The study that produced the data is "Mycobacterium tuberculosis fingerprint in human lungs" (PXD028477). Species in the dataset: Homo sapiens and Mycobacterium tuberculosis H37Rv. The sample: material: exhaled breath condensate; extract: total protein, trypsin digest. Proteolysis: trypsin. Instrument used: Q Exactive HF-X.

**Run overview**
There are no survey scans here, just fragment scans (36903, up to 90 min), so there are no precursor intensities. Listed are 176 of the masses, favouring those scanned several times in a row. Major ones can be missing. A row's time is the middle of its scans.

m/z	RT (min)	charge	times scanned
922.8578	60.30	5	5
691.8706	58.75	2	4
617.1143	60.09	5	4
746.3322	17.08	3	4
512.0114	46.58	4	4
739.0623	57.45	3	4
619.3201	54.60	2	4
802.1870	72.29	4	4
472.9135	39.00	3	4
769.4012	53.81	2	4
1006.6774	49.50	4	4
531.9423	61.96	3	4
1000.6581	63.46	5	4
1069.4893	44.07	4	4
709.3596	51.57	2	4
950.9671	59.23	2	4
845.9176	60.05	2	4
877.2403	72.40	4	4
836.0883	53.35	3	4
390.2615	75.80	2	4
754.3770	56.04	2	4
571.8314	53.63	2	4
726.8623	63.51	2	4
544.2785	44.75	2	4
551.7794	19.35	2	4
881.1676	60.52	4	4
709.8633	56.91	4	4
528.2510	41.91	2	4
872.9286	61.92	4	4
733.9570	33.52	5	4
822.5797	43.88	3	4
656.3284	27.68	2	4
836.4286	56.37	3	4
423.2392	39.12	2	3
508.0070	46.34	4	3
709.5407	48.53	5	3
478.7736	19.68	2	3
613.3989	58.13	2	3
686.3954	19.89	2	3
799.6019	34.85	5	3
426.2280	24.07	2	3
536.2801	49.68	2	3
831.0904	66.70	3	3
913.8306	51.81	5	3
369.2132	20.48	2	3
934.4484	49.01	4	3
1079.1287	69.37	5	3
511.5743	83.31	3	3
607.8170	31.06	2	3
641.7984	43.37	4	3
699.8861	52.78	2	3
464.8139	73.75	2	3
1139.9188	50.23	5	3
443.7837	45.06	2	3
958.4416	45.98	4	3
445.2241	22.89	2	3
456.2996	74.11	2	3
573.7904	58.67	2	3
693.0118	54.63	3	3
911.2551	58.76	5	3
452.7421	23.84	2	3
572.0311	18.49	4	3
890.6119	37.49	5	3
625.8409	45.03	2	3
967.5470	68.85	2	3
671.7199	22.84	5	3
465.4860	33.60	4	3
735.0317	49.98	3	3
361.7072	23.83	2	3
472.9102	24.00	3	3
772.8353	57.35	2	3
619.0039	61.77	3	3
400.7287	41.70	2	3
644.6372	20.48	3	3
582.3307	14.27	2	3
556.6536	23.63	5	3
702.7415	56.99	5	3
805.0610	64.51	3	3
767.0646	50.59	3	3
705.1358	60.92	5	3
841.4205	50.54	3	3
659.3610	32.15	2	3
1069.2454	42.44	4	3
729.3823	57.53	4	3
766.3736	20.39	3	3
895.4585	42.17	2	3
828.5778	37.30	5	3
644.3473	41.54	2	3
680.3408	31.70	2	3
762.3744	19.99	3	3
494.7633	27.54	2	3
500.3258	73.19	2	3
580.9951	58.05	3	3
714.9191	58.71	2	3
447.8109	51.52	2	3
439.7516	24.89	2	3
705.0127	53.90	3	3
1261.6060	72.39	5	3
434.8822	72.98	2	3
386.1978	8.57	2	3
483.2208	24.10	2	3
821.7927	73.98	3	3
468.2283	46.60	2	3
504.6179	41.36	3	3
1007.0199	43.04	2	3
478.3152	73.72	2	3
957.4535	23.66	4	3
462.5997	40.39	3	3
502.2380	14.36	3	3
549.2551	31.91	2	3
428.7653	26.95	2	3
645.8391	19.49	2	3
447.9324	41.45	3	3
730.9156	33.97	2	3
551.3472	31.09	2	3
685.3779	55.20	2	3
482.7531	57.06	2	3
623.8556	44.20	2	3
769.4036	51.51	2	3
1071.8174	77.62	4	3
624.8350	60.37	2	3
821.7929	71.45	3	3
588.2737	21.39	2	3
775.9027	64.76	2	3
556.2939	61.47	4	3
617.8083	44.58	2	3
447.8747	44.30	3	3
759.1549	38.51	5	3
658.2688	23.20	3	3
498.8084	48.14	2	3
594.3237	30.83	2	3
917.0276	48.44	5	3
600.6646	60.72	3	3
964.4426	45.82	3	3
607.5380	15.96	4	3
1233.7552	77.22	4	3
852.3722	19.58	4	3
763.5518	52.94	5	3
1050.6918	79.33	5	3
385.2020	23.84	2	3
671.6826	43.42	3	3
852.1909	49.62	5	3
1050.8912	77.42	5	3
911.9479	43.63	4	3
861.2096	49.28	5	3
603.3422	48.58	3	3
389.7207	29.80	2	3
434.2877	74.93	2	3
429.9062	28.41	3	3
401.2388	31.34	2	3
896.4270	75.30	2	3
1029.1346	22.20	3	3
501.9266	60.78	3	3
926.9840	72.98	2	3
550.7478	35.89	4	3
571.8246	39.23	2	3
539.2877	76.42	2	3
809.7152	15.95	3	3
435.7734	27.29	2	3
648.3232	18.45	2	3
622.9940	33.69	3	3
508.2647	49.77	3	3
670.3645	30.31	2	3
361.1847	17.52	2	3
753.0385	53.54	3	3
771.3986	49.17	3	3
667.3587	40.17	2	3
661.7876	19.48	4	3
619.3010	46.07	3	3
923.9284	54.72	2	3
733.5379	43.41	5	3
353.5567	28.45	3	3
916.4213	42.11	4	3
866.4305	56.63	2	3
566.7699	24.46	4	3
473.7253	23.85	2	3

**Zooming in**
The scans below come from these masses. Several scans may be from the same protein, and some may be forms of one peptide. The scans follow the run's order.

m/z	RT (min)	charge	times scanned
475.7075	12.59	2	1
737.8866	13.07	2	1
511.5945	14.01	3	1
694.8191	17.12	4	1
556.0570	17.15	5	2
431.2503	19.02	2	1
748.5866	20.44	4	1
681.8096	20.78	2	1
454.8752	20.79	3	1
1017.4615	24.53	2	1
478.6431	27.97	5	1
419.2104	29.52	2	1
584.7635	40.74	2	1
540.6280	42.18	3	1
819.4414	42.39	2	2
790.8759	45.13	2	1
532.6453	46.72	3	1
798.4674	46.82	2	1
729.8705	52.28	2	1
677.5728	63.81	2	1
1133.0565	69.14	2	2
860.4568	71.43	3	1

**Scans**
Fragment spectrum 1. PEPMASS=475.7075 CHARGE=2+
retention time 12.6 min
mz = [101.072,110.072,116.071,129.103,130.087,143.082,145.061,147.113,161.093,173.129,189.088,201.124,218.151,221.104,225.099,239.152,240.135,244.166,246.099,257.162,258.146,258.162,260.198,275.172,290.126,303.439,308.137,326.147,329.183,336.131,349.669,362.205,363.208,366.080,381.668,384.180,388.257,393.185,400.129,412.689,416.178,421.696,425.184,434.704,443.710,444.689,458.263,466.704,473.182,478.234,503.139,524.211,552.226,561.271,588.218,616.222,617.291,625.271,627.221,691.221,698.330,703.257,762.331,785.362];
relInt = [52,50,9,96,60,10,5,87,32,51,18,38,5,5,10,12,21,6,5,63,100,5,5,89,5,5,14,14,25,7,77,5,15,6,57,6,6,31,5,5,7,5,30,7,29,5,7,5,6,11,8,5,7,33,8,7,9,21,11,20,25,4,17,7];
Matches:
- TSHM[Oxidation]DCIK: 99%
Marked peaks: y1 147.113, y2 260.198, y3 363.208, y4 478.234, y5 625.271, y6 762.331, y6^2 381.668, y7^2 425.184, b2 189.088, b3 326.147, b4 473.182, b6 691.221, y1-H2O 129.103, y1-NH3 130.087, y5-CH4SO 561.271, y6-CH4SO 698.330, y6-CH4SO^2 349.669, y7-CH4SO 785.362, y7-CH4SO^2 393.185, y7-H2O^2 416.178, b3-H2O 308.137, b5-CH4SO 524.211, b6-CH4SO 627.221, a2 161.093, p-CH4SO^2 443.710, p-H2O^2 466.704, M[Oxidation]DC internal 366.080, HM[Oxidation]D internal 400.129, HM[Oxidation]DC internal 503.139, immonium H 110.072

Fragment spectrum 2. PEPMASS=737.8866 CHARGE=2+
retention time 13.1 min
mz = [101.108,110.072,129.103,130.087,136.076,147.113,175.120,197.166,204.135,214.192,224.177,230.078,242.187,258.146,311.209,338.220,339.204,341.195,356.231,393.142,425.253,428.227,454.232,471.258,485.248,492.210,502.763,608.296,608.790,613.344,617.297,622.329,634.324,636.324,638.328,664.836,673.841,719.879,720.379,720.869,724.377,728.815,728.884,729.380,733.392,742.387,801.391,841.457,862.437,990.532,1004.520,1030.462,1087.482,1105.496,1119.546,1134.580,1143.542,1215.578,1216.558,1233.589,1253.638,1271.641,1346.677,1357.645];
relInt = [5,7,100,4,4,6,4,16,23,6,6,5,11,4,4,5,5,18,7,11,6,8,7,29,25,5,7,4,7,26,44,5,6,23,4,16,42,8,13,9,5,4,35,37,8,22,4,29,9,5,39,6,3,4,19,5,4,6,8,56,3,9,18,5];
Matches:
- KINDYVEKGSHGK: 99%
Marked peaks: y1 147.113, y2 204.135, y3 341.195, y4 428.227, y5 485.248, y6 613.344, y7 742.387, y8 841.457, y9 1004.520, y9^2 502.763, y10 1119.546, y11 1233.589, y11^2 617.297, y12 1346.677, y12^2 673.841, b2 242.187, b3 356.231, b4 471.258, b5 634.324, b6 733.392, b7 862.437, b8 990.532, b10 1134.580, b11 1271.641, b11^2 636.324, b12^2 664.836, y1-H2O 129.103, y1-NH3 130.087, y7-H2O 724.377, y11-H2O 1215.578, y11-NH3 1216.558, y11-H2O^2 608.296, y11-NH3^2 608.790, b2-H2O 224.177, b3-H2O 338.220, b3-NH3 339.204, b4-NH3 454.232, b11-H2O 1253.638, a1 101.108, a2 214.192, p-H2O^2 728.884, p-NH3^2 729.380, ND internal 230.078, EK internal 258.146, NDY internal 393.142, NDYV internal 492.210, immonium H 110.072, immonium Y 136.076

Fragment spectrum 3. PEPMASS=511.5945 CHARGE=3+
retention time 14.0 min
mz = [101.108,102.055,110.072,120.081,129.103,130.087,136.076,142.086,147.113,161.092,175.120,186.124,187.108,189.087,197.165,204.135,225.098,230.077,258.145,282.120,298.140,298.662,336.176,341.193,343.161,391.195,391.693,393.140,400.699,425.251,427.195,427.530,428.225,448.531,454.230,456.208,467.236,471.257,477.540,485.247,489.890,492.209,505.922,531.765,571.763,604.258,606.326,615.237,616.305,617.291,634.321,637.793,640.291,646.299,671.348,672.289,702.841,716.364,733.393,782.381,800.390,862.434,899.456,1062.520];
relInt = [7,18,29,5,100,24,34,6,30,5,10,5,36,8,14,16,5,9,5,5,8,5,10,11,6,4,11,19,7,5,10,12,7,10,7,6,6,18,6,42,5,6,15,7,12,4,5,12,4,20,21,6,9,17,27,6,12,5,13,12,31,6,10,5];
Relative to scan 2, this peptide measures about 58.00 Da heavier. Shared peaks include that scan's b5, b6, b7, y1, y2, y3, y4 and y5. Moved by the same mass, divided by the ion's charge: scan 2's y6 to 671.348, y7 to 800.390, y8 to 899.456, y9 to 1062.520, y9^2 to 531.765.
Matches:
- KINDYVEK[Carboxymethyl]GSHGK: 75%
Marked peaks: y1 147.113, y2 204.135, y3 341.193, y4 428.225, y5 485.247, y6 671.348, y6^2 336.176, y7 800.390, y7^2 400.699, y8 899.456, y9 1062.520, y9^2 531.765, y11^2 646.299, y12^2 702.841, b4 471.257, b5 634.321, b6 733.393, b7 862.434, y1-H2O 129.103, y1-NH3 130.087, y2-H2O 186.124, y2-NH3 187.108, y5-H2O 467.236, y7-H2O 782.381, y7-H2O^2 391.693, y11-NH3^2 637.793, b4-NH3 454.230, b5-H2O 616.305, b5-NH3 617.291, b6-NH3 716.364, a1 101.108, a5 606.326, p-NH3^3 505.922, SH internal 225.098, ND internal 230.077, GSH internal 282.120, IND internal 343.161, NDY internal 393.140, NDYV internal 492.209, immonium E 102.055, immonium H 110.072, immonium Y 136.076

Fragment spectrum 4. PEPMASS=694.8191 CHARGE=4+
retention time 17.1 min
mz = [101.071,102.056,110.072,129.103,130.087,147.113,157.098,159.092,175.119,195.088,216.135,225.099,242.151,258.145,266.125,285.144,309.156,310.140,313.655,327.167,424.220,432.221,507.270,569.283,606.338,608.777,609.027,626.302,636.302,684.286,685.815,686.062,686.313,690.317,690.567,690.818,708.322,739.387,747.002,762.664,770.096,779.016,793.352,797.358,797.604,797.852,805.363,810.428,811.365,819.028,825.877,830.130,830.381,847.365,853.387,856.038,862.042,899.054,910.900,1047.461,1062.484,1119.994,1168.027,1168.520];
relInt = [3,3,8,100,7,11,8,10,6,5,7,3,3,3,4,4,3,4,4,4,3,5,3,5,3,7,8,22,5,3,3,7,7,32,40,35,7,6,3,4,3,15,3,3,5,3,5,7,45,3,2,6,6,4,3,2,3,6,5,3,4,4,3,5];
Matches:
- ESKPPDSSKDECM[Oxidation]VKWCAIGHQER: 65%
- ESKPPDSSKDECMVKW[Oxidation]CAIGHQER: 25%
Marked peaks for the leading candidate: y1 175.119, y3 432.221, y4 569.283, y4^2 285.144, y5 626.302, y5^2 313.655, y6 739.387, y7 810.428, y14^2 853.387, y15^2 910.900, y18^3 708.322, y20^2 1168.027, y20^3 779.016, y21^3 811.365, y21^4 608.777, b3-H2O 327.167, b4-H2O 424.220, b6-H2O 636.302, b15-H2O^2 830.381, a1 102.056, p-H2O^4 690.317, p-NH3^4 690.567, GH internal 195.088, SK internal 216.135, AIG internal 242.151, HQ internal 266.125, PPD internal 310.140, immonium Q 101.071, immonium H 110.072, immonium W 159.092, y21^4 iso1 609.027, p-NH3^4 iso1 690.818, y20^2 iso1 1168.520

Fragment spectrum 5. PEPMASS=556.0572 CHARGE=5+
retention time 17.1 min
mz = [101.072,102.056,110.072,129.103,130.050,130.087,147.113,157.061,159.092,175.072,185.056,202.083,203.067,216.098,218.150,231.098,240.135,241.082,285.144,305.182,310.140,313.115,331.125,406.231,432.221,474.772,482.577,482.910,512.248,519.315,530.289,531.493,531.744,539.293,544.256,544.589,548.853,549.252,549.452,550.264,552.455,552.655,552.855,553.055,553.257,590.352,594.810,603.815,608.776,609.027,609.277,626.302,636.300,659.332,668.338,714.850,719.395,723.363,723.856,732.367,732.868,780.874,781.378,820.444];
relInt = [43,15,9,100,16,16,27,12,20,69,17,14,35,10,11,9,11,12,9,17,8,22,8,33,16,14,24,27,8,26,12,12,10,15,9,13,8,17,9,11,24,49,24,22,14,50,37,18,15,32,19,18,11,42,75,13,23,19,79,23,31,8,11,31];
Matches:
- ESKPPDSSKDECM[Oxidation]VKWCAIGHQER: 40%
- ESKP[Oxidation]PDSSKDECMVKWCAIGHQER: 10%
- ESKPP[Oxidation]DSSKDECMVKWCAIGHQER: 10%
Marked peaks for the leading candidate: y3 432.221, y4^2 285.144, y5 626.302, y9^2 550.264, y5-NH3 609.277, b6-H2O 636.300, a1 102.056, p-H2O^5 552.455, p-NH3^5 552.655, immonium Q 101.072, immonium H 110.072, immonium W 159.092, p-NH3^5 iso1 552.855, p-NH3^5 iso2 553.055, p-NH3^5 iso3 553.257

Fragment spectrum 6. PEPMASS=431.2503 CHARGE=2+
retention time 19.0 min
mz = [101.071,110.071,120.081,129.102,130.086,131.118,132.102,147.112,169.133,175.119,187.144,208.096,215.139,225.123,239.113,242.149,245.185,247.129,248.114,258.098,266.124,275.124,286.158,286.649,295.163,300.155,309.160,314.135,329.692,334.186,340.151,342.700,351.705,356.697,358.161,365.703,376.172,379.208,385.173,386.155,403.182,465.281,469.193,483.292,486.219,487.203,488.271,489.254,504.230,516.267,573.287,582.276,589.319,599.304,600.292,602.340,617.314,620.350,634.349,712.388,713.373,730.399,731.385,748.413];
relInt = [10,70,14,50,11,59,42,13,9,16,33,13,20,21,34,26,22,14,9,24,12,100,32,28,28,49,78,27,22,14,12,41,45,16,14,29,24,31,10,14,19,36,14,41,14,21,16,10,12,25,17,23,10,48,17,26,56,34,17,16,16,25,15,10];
Matches:
- IQHHTLL: 99%
Marked peaks: y1 132.102, y2 245.185, y4 483.292, y5 620.350, y6 748.413, b2 242.149, b3 379.208, b4 516.267, b5 617.314, b5^2 309.160, b6 730.399, b6^2 365.703, y4-H2O 465.281, y5-H2O 602.340, y6-NH3 731.385, b2-NH3 225.123, b5-H2O 599.304, b5-NH3 600.292, b5-H2O^2 300.155, b6-H2O 712.388, b6-NH3 713.373, b6-H2O^2 356.697, a4 488.271, a5 589.319, TL-CO internal 187.144, TL internal 215.139, HT internal 239.113, HH-CO internal 247.129, QH internal 266.124, HH internal 275.124, HHT-H2O internal 358.161, HHT internal 376.172, QHH internal 403.182, HHTL internal 489.254, QHHT internal 504.230, immonium Q 101.071, immonium H 110.071

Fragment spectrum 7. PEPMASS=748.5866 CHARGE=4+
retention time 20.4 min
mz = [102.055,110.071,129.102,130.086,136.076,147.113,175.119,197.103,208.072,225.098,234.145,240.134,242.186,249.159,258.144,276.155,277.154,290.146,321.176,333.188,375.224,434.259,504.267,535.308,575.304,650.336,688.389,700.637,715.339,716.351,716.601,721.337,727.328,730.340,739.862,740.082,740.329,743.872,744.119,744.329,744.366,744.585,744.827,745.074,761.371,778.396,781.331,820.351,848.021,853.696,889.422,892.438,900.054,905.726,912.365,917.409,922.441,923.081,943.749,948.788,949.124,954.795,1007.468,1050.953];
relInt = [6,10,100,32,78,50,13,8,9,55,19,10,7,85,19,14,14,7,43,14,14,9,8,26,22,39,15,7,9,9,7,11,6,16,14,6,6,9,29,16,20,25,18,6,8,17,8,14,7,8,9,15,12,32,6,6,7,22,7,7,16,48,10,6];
Matches: not identified

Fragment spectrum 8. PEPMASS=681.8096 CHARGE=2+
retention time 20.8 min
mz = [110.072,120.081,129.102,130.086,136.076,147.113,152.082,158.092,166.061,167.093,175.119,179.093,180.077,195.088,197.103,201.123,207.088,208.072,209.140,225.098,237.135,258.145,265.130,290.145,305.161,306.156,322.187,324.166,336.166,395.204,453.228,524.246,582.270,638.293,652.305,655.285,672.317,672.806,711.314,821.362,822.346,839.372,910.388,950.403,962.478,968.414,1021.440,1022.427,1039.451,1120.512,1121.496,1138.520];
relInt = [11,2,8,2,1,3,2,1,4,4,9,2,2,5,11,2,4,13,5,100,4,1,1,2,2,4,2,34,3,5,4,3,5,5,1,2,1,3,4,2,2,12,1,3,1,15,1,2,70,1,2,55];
Matches:
- SHVAEQEEMFR: 99%
Marked peaks: y1 175.119, y2 322.187, y3 453.228, y4 582.270, y5 711.314, y6 839.372, y7 968.414, y8 1039.451, y9 1138.520, y10^2 638.293, b2 225.098, b3 324.166, b4 395.204, b5 524.246, b6 652.305, b8 910.388, y1-NH3 158.092, y2-NH3 305.161, y6-H2O 821.362, y6-NH3 822.346, y7-H2O 950.403, y8-H2O 1021.440, y8-NH3 1022.427, y9-H2O 1120.512, y9-NH3 1121.496, b2-H2O 207.088, b3-H2O 306.156, a2 197.103, p-H2O^2 672.806, HV-CO internal 209.140, HV internal 237.135, immonium H 110.072, immonium F 120.081

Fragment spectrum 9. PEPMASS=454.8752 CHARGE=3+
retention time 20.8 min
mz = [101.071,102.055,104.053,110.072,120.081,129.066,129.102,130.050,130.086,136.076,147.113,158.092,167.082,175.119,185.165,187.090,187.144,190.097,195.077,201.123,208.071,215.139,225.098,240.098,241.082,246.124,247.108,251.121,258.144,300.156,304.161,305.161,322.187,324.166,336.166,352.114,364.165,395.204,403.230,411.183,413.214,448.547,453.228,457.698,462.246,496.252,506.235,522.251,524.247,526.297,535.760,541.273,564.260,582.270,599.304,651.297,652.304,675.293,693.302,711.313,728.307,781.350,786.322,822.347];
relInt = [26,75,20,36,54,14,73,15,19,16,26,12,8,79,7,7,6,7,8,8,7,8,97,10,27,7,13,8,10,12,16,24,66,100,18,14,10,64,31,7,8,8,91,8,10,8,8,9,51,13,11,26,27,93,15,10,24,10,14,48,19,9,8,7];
Same neutral mass as scan 8, at another charge and at about the same time. Recurring here: that scan's b4, b5, b6, y1, y2, y3, y4 and y5.
Matches:
- SHVAEQEEMFR: 99%
Marked peaks: y1 175.119, y2 322.187, y3 453.228, y4 582.270, y5 711.313, b2 225.098, b3 324.166, b4 395.204, b5 524.247, b6 652.304, b7 781.350, y1-NH3 158.092, y2-NH3 305.161, y4-H2O 564.260, y5-H2O 693.302, y6-NH3 822.347, y6-H2O^2 411.183, b5-H2O 506.235, a5 496.252, VAE internal 300.156, immonium Q 101.071, immonium E 102.055, immonium M 104.053, immonium H 110.072, immonium F 120.081

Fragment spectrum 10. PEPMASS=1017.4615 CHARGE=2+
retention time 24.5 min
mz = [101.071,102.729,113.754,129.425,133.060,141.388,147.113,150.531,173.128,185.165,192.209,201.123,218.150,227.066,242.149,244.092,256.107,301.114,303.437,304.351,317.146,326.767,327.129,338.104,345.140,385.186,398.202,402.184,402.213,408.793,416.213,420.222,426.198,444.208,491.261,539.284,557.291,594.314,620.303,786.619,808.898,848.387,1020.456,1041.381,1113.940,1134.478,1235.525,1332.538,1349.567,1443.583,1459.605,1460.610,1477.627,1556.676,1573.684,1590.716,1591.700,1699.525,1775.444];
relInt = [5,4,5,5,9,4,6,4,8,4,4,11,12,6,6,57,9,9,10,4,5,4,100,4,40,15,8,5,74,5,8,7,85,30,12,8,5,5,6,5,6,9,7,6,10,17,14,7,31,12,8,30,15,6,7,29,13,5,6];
Matches:
- DQTVIQNTDGNNNEAW[Oxidation]AK: 90%
Marked peaks: y1 147.113, y2 218.150, y3 420.222, y4 491.261, y5 620.303, y7 848.387, y10 1134.478, y11 1235.525, y12 1349.567, y13 1477.627, y14 1590.716, b2 244.092, b3 345.140, b4 444.208, b5 557.291, y2-NH3 201.123, y3-H2O 402.213, y12-NH3 1332.538, y13-H2O 1459.605, y13-NH3 1460.610, y14-NH3 1573.684, b2-NH3 227.066, b3-H2O 327.129, b4-H2O 426.198, b5-H2O 539.284, a3 317.146, a4 416.213, IQ internal 242.149, immonium Q 101.071

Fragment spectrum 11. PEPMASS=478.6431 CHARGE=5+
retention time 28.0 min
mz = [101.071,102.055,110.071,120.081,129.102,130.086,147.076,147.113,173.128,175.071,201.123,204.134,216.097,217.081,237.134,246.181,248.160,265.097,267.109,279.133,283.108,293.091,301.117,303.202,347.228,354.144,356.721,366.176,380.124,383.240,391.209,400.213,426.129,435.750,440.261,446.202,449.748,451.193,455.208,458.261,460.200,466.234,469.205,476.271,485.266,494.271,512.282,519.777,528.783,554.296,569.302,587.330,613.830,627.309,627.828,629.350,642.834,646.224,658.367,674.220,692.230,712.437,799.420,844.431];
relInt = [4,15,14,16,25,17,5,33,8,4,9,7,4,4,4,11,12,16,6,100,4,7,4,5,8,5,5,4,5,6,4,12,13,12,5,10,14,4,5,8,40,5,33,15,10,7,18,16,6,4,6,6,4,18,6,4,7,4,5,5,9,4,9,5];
Matches:
- LRHTFSGVASVESSSGEAFHVGK: 99%
Marked peaks: y1 147.113, y2 204.134, y3 303.202, y4 440.261, y5 587.330, y6 658.367, y8 844.431, y9^2 466.234, b7 799.420, b7^2 400.213, b8^2 449.748, b9^2 485.266, b10^2 528.783, b12^2 642.834, y1-H2O 129.102, y1-NH3 130.086, b7-H2O^2 391.209, b10-H2O^2 519.777, immonium E 102.055, immonium H 110.071, immonium F 120.081

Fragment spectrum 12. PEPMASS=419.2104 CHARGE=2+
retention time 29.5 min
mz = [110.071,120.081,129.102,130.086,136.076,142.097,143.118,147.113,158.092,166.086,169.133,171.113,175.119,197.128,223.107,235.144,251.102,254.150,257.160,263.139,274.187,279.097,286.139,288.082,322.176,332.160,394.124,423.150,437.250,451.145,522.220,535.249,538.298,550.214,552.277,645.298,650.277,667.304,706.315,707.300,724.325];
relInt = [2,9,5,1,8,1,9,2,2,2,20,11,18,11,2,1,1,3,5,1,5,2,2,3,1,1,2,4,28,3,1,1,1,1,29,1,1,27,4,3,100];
Matches:
- LGDDYVR: 99%
Marked peaks: y1 175.119, y2 274.187, y3 437.250, y4 552.277, y5 667.304, y6 724.325, b2 171.113, b3 286.139, y1-NH3 158.092, y2-NH3 257.160, y4-NH3 535.249, y5-NH3 650.277, y6-H2O 706.315, y6-NH3 707.300, a2 143.118, YV-CO internal 235.144, DY-CO internal 251.102, YV internal 263.139, DY internal 279.097, GDD internal 288.082, DDY internal 394.124, GDDY internal 451.145, immonium Y 136.076

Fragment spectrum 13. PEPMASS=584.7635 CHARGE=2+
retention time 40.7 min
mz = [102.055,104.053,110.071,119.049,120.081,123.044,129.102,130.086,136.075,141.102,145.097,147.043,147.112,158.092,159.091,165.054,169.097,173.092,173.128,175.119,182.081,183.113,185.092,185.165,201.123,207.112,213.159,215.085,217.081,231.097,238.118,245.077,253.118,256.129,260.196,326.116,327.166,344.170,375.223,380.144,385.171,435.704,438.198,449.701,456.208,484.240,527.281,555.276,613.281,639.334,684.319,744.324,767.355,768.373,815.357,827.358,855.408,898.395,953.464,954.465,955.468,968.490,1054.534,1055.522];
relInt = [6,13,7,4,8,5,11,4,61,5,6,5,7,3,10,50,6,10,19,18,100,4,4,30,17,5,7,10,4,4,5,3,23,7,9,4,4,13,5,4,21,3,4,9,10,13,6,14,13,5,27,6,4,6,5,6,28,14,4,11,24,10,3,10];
Matches:
- APSAEVEMTAY: 99%
Marked peaks: y1 182.081, y2 253.118, b2 169.097, b3 256.129, b4 327.166, b5 456.208, b6 555.276, b7 684.319, b8 815.357, b3-H2O 238.118, b5-H2O 438.198, b9-H2O 898.395, a2 141.102, a6 527.281, PSAE internal 385.171, PSAEV internal 484.240, PSAEVE internal 613.281, immonium E 102.055, immonium M 104.053, immonium Y 136.075

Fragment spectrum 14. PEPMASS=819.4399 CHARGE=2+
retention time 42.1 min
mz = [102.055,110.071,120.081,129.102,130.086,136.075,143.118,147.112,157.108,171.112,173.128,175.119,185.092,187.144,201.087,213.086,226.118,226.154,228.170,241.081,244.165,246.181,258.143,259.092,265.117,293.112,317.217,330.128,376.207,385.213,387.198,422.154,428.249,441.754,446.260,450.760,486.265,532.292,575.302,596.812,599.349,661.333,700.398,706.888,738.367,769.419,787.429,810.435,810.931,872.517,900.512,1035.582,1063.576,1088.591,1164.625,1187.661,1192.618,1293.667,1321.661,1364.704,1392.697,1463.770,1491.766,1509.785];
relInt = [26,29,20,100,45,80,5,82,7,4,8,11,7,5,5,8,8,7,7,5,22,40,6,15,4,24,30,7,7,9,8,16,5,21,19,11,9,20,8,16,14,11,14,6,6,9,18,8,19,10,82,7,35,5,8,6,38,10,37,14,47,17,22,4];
Matches:
- RTEVLTSLYEEAVK: 99%
Marked peaks: y1 147.112, y2 246.181, y3 317.217, y4 446.260, y5 575.302, y6 738.367, b3 387.198, b4 486.265, b5 599.349, b6 700.398, b7 787.429, b8 900.512, b8^2 450.760, b9 1063.576, b9^2 532.292, b10 1192.618, b10^2 596.812, b11 1321.661, b11^2 661.333, b12 1392.697, b13 1491.766, y1-H2O 129.102, y1-NH3 130.086, y2-H2O 228.170, y4-H2O 428.249, y13-H2O 1463.770, b7-H2O 769.419, b7-H2O^2 385.213, b8-H2O^2 441.754, a8 872.517, a9 1035.582, a10 1164.625, a11 1293.667, a12 1364.704, p-H2O^2 810.435, p-NH3^2 810.931, AV-CO internal 143.118, AV internal 171.112, EA internal 201.087, EE-H2O internal 241.081, EE internal 259.092, YE-CO internal 265.117, YE internal 293.112, EEA internal 330.128, YEE internal 422.154, immonium E 102.055, immonium Y 136.075

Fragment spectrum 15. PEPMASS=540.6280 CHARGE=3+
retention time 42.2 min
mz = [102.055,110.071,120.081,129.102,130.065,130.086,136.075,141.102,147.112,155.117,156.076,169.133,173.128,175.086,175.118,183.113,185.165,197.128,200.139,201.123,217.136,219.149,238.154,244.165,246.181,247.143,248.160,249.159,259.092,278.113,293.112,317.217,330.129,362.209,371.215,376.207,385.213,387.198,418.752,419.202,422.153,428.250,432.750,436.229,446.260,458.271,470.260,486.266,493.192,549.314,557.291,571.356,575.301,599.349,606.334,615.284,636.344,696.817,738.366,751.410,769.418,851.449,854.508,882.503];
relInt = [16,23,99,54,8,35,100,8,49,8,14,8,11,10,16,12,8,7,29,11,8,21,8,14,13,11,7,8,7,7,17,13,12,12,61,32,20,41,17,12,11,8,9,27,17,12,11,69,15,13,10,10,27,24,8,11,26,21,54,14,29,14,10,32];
Compared with scan 14, this peptide measures about 18.00 Da lighter. Recurring here: that scan's b4, b5, y1, y2, y3, y4, y5 and y6. Shifted by that mass: scan 14's b7 to 769.418, b8 to 882.503.
Matches:
- RTEVLT[Dehydrated]SLYEEAVK: 55%
- RTEVLTS[Dehydrated]LYEEAVK: 35%
Marked peaks for the leading candidate: y1 147.112, y2 246.181, y3 317.217, y4 446.260, y5 575.301, y6 738.366, y7 851.449, b3 387.198, b4 486.266, b5 599.349, b7 769.418, b7^2 385.213, b8 882.503, y1-H2O 129.102, y1-NH3 130.086, y4-H2O 428.250, y5-H2O 557.291, b7-H2O 751.410, b7-H2O^2 376.207, b8-H2O^2 432.750, a4 458.271, a5 571.356, a8 854.508, LT[Dehydrated]-CO internal 169.133, SL-CO internal 173.128, SL-H2O internal 183.113, LT[Dehydrated] internal 197.128, SL internal 201.123, EE internal 259.092, YE internal 293.112, EEA internal 330.129, YEE internal 422.153, YEEA internal 493.192, immonium E 102.055, immonium Y 136.075

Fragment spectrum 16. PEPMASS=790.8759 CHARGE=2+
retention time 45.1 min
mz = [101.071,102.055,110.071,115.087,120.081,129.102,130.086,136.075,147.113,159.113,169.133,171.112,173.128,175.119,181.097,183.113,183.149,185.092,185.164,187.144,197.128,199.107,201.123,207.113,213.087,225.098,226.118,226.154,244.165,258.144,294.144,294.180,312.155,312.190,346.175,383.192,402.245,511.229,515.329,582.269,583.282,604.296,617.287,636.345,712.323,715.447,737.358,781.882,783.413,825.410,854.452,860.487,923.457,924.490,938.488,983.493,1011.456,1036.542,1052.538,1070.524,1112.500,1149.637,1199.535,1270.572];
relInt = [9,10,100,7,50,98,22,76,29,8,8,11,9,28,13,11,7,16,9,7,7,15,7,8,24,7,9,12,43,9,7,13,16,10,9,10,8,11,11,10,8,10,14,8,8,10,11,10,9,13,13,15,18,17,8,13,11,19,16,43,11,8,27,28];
Matches:
- N[Ammonia-loss]LYHSEAFSINFR: 70%
Marked peaks: y1 175.119, y5 636.345, y6 783.413, y7 854.452, y8 983.493, y9 1070.524, y10^2 604.296, b4 511.229, a2 183.113, a3 346.175, immonium E 102.055, immonium H 110.071, immonium F 120.081, immonium Y 136.075

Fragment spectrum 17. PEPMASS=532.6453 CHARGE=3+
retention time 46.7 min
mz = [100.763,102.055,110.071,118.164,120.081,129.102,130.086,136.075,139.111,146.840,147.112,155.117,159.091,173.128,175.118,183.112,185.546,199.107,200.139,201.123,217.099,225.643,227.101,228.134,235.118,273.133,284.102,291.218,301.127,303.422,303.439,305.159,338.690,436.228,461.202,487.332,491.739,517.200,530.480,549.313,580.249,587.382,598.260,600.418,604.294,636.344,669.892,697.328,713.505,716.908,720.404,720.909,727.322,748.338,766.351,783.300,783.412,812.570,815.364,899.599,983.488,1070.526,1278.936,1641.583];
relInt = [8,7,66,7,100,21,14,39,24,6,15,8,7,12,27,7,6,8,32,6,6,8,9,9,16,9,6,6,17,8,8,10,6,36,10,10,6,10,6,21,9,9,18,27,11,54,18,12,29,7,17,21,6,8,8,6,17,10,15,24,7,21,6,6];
Matches:
- HPEYAVSVLLRLAK: 99%
Marked peaks: y1 147.112, y4 487.332, y5 600.418, y6 713.505, y7 812.570, y8 899.599, b2 235.118, b5 598.260, b6 697.328, y1-H2O 129.102, y1-NH3 130.086, y2-H2O 200.139, y2-NH3 201.123, b5-H2O 580.249, b7-H2O 766.351, PEYA internal 461.202, immonium E 102.055, immonium H 110.071, immonium Y 136.075
Likely also present: NLYHSEAFSINFR (3+, m/z 533.26): y1 175.118, b2 228.134, y3 436.228, y4 549.313, y5 636.344, y6 783.412, b7 815.364, y8 983.488, y9 1070.526

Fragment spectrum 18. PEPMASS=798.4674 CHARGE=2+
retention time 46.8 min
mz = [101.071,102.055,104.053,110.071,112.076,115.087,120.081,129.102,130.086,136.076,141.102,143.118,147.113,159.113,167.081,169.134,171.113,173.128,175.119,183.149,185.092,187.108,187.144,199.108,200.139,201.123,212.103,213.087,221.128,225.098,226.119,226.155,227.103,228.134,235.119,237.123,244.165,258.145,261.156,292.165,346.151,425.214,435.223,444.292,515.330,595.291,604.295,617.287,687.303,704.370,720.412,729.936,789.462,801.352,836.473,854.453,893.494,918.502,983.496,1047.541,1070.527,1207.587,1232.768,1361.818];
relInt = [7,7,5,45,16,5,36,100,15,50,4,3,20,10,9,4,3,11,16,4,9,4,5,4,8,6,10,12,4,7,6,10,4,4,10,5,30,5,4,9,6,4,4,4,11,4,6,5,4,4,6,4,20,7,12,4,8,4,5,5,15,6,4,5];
Matches:
- HPEYAVSVLLRLAK: 90%
Marked peaks: y1 147.113, y11 1232.768, y12 1361.818, y13^2 729.936, b2 235.119, y1-H2O 129.102, y1-NH3 130.086, y2-H2O 200.139, y2-NH3 201.123, b3-H2O 346.151, p-H2O^2 789.462, AVS internal 258.145, immonium E 102.055, immonium H 110.071, immonium Y 136.076
Likely also present: NLYHSEAFSINFR (2+, m/z 799.39): y1 175.119, b2 228.134, y7 854.453, y8 983.496, y9 1070.527, y10 1207.587

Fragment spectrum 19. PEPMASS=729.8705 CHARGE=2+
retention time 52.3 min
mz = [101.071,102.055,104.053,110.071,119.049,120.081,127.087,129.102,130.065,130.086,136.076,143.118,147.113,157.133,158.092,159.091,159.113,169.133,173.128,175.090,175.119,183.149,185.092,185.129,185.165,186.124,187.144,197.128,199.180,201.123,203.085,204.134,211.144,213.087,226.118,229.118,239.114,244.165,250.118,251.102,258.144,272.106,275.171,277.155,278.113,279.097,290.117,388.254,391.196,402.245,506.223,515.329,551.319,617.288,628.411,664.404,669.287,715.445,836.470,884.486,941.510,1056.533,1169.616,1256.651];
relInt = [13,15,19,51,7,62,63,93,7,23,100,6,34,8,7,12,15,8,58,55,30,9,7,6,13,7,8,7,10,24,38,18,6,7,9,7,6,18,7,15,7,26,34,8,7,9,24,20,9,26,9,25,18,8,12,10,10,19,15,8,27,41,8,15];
Matches:
- AMSLDGGYLYIAGK: 99%
Marked peaks: y1 147.113, y2 204.134, y3 275.171, y4 388.254, y5 551.319, y6 664.404, y8 884.486, y9 941.510, y10 1056.533, y11 1169.616, y12 1256.651, b2 203.085, b3 290.117, y1-H2O 129.102, y1-NH3 130.086, y2-H2O 186.124, y3-NH3 258.144, b3-H2O 272.106, a2 175.090, IA-CO internal 157.133, SL-CO internal 173.128, IA internal 185.129, SL internal 201.123, LD internal 229.118, YL internal 277.155, GGY internal 278.113, GGYL internal 391.196, immonium M 104.053, immonium Y 136.076

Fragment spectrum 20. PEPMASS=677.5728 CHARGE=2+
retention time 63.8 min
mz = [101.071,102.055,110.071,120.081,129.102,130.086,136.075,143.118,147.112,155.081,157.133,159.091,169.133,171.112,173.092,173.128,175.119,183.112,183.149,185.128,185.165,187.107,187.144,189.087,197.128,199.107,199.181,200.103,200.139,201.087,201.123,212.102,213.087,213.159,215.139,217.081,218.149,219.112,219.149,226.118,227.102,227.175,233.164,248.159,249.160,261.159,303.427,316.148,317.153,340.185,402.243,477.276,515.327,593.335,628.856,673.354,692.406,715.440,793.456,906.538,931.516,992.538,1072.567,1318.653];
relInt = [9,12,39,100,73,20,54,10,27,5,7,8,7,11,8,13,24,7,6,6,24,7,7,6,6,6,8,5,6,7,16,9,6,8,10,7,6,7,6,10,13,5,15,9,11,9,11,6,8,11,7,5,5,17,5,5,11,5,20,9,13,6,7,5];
Matches: none found

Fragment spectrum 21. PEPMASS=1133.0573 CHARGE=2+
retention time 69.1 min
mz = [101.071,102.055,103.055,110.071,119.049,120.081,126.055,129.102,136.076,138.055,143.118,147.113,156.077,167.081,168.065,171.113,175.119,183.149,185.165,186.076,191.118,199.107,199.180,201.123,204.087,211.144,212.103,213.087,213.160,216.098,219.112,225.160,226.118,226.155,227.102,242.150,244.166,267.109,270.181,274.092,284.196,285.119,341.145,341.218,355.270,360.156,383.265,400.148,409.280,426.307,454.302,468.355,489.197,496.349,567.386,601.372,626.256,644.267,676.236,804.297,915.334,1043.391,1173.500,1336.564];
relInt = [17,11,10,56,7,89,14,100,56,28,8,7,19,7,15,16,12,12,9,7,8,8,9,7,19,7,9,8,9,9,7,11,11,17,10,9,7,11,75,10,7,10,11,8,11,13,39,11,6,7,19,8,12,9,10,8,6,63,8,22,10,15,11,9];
Matches:
- GLVLIAFSQYLQQC[Carbamidomethyl]PFDEH: 99%
Marked peaks: y1 156.077, y2 285.119, y3 400.148, y5 644.267, y6 804.297, y9 1173.500, y10 1336.564, b2 171.113, b3 270.181, b4 383.265, b5 496.349, b6 567.386, y2-H2O 267.109, y5-H2O 626.256, y7-NH3 915.334, y8-NH3 1043.391, a2 143.118, a4 355.270, a5 468.355, LV-CO internal 185.165, AF-CO internal 191.118, LV internal 213.160, SQ internal 216.098, AF internal 219.112, LQ internal 242.150, PFD internal 360.156, PFDE internal 489.197, immonium Q 101.071, immonium E 102.055, immonium H 110.071, immonium F 120.081, immonium Y 136.076

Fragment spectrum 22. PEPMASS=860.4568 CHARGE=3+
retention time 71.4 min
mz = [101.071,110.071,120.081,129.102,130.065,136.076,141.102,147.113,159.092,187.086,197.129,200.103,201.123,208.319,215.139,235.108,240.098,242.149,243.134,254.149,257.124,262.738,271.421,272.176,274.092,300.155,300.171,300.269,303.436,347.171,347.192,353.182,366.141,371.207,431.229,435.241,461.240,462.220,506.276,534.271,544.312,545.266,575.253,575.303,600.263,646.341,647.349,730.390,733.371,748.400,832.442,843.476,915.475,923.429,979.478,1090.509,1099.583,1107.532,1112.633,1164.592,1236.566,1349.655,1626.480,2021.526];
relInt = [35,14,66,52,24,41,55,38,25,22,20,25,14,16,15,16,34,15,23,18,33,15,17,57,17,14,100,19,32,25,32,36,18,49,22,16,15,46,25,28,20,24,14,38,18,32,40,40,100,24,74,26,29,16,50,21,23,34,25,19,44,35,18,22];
Matches:
- LWAYLTIQQLLEQM[Oxidation]VSALDAEK: 99%
Marked peaks: y1 147.113, y3 347.192, y4 462.220, y5 575.303, y6 646.341, y7 733.371, y8 832.442, y9 979.478, y10 1107.532, y11 1236.566, y12 1349.655, b2 300.171, b3 371.207, b4 534.271, b5 647.349, b6 748.400, y1-H2O 129.102, y9-CH4SO 915.475, y10-NH3 1090.509, y10-H2O^2 545.266, b6-H2O 730.390, b7-H2O 843.476, b9-H2O 1099.583, a2 272.176, a4 506.276, LT-H2O internal 197.129, LT internal 215.139, AY internal 235.108, IQ internal 242.149, LE internal 243.134, QQ internal 257.124, ALD internal 300.155, immonium Q 101.071, immonium Y 136.076, immonium W 159.092

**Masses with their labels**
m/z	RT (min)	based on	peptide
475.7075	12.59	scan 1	TSHM[Oxidation]DCIK
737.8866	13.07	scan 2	KINDYVEKGSHGK
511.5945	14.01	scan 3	KINDYVEK[Carboxymethyl]GSHGK (uncertain)
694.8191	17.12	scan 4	ESKPPDSSKDECM[Oxidation]VKWCAIGHQER (site uncertain)
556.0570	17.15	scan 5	ESKPPDSSKDECM[Oxidation]VKWCAIGHQER (only a guess)
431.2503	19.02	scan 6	IQHHTLL
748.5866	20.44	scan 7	unlabelled
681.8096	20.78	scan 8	SHVAEQEEMFR
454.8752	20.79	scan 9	SHVAEQEEMFR
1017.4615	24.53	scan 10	DQTVIQNTDGNNNEAW[Oxidation]AK
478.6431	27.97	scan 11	LRHTFSGVASVESSSGEAFHVGK
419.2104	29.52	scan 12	LGDDYVR
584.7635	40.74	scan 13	APSAEVEMTAY
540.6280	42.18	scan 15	RTEVLT[Dehydrated]SLYEEAVK (site uncertain)
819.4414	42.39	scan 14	RTEVLTSLYEEAVK
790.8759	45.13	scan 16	N[Ammonia-loss]LYHSEAFSINFR (uncertain)
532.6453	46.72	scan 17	HPEYAVSVLLRLAK
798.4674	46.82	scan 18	HPEYAVSVLLRLAK
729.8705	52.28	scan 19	AMSLDGGYLYIAGK
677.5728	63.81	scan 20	unlabelled
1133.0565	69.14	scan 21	GLVLIAFSQYLQQC[Carbamidomethyl]PFDEH
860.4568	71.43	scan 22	LWAYLTIQQLLEQM[Oxidation]VSALDAEK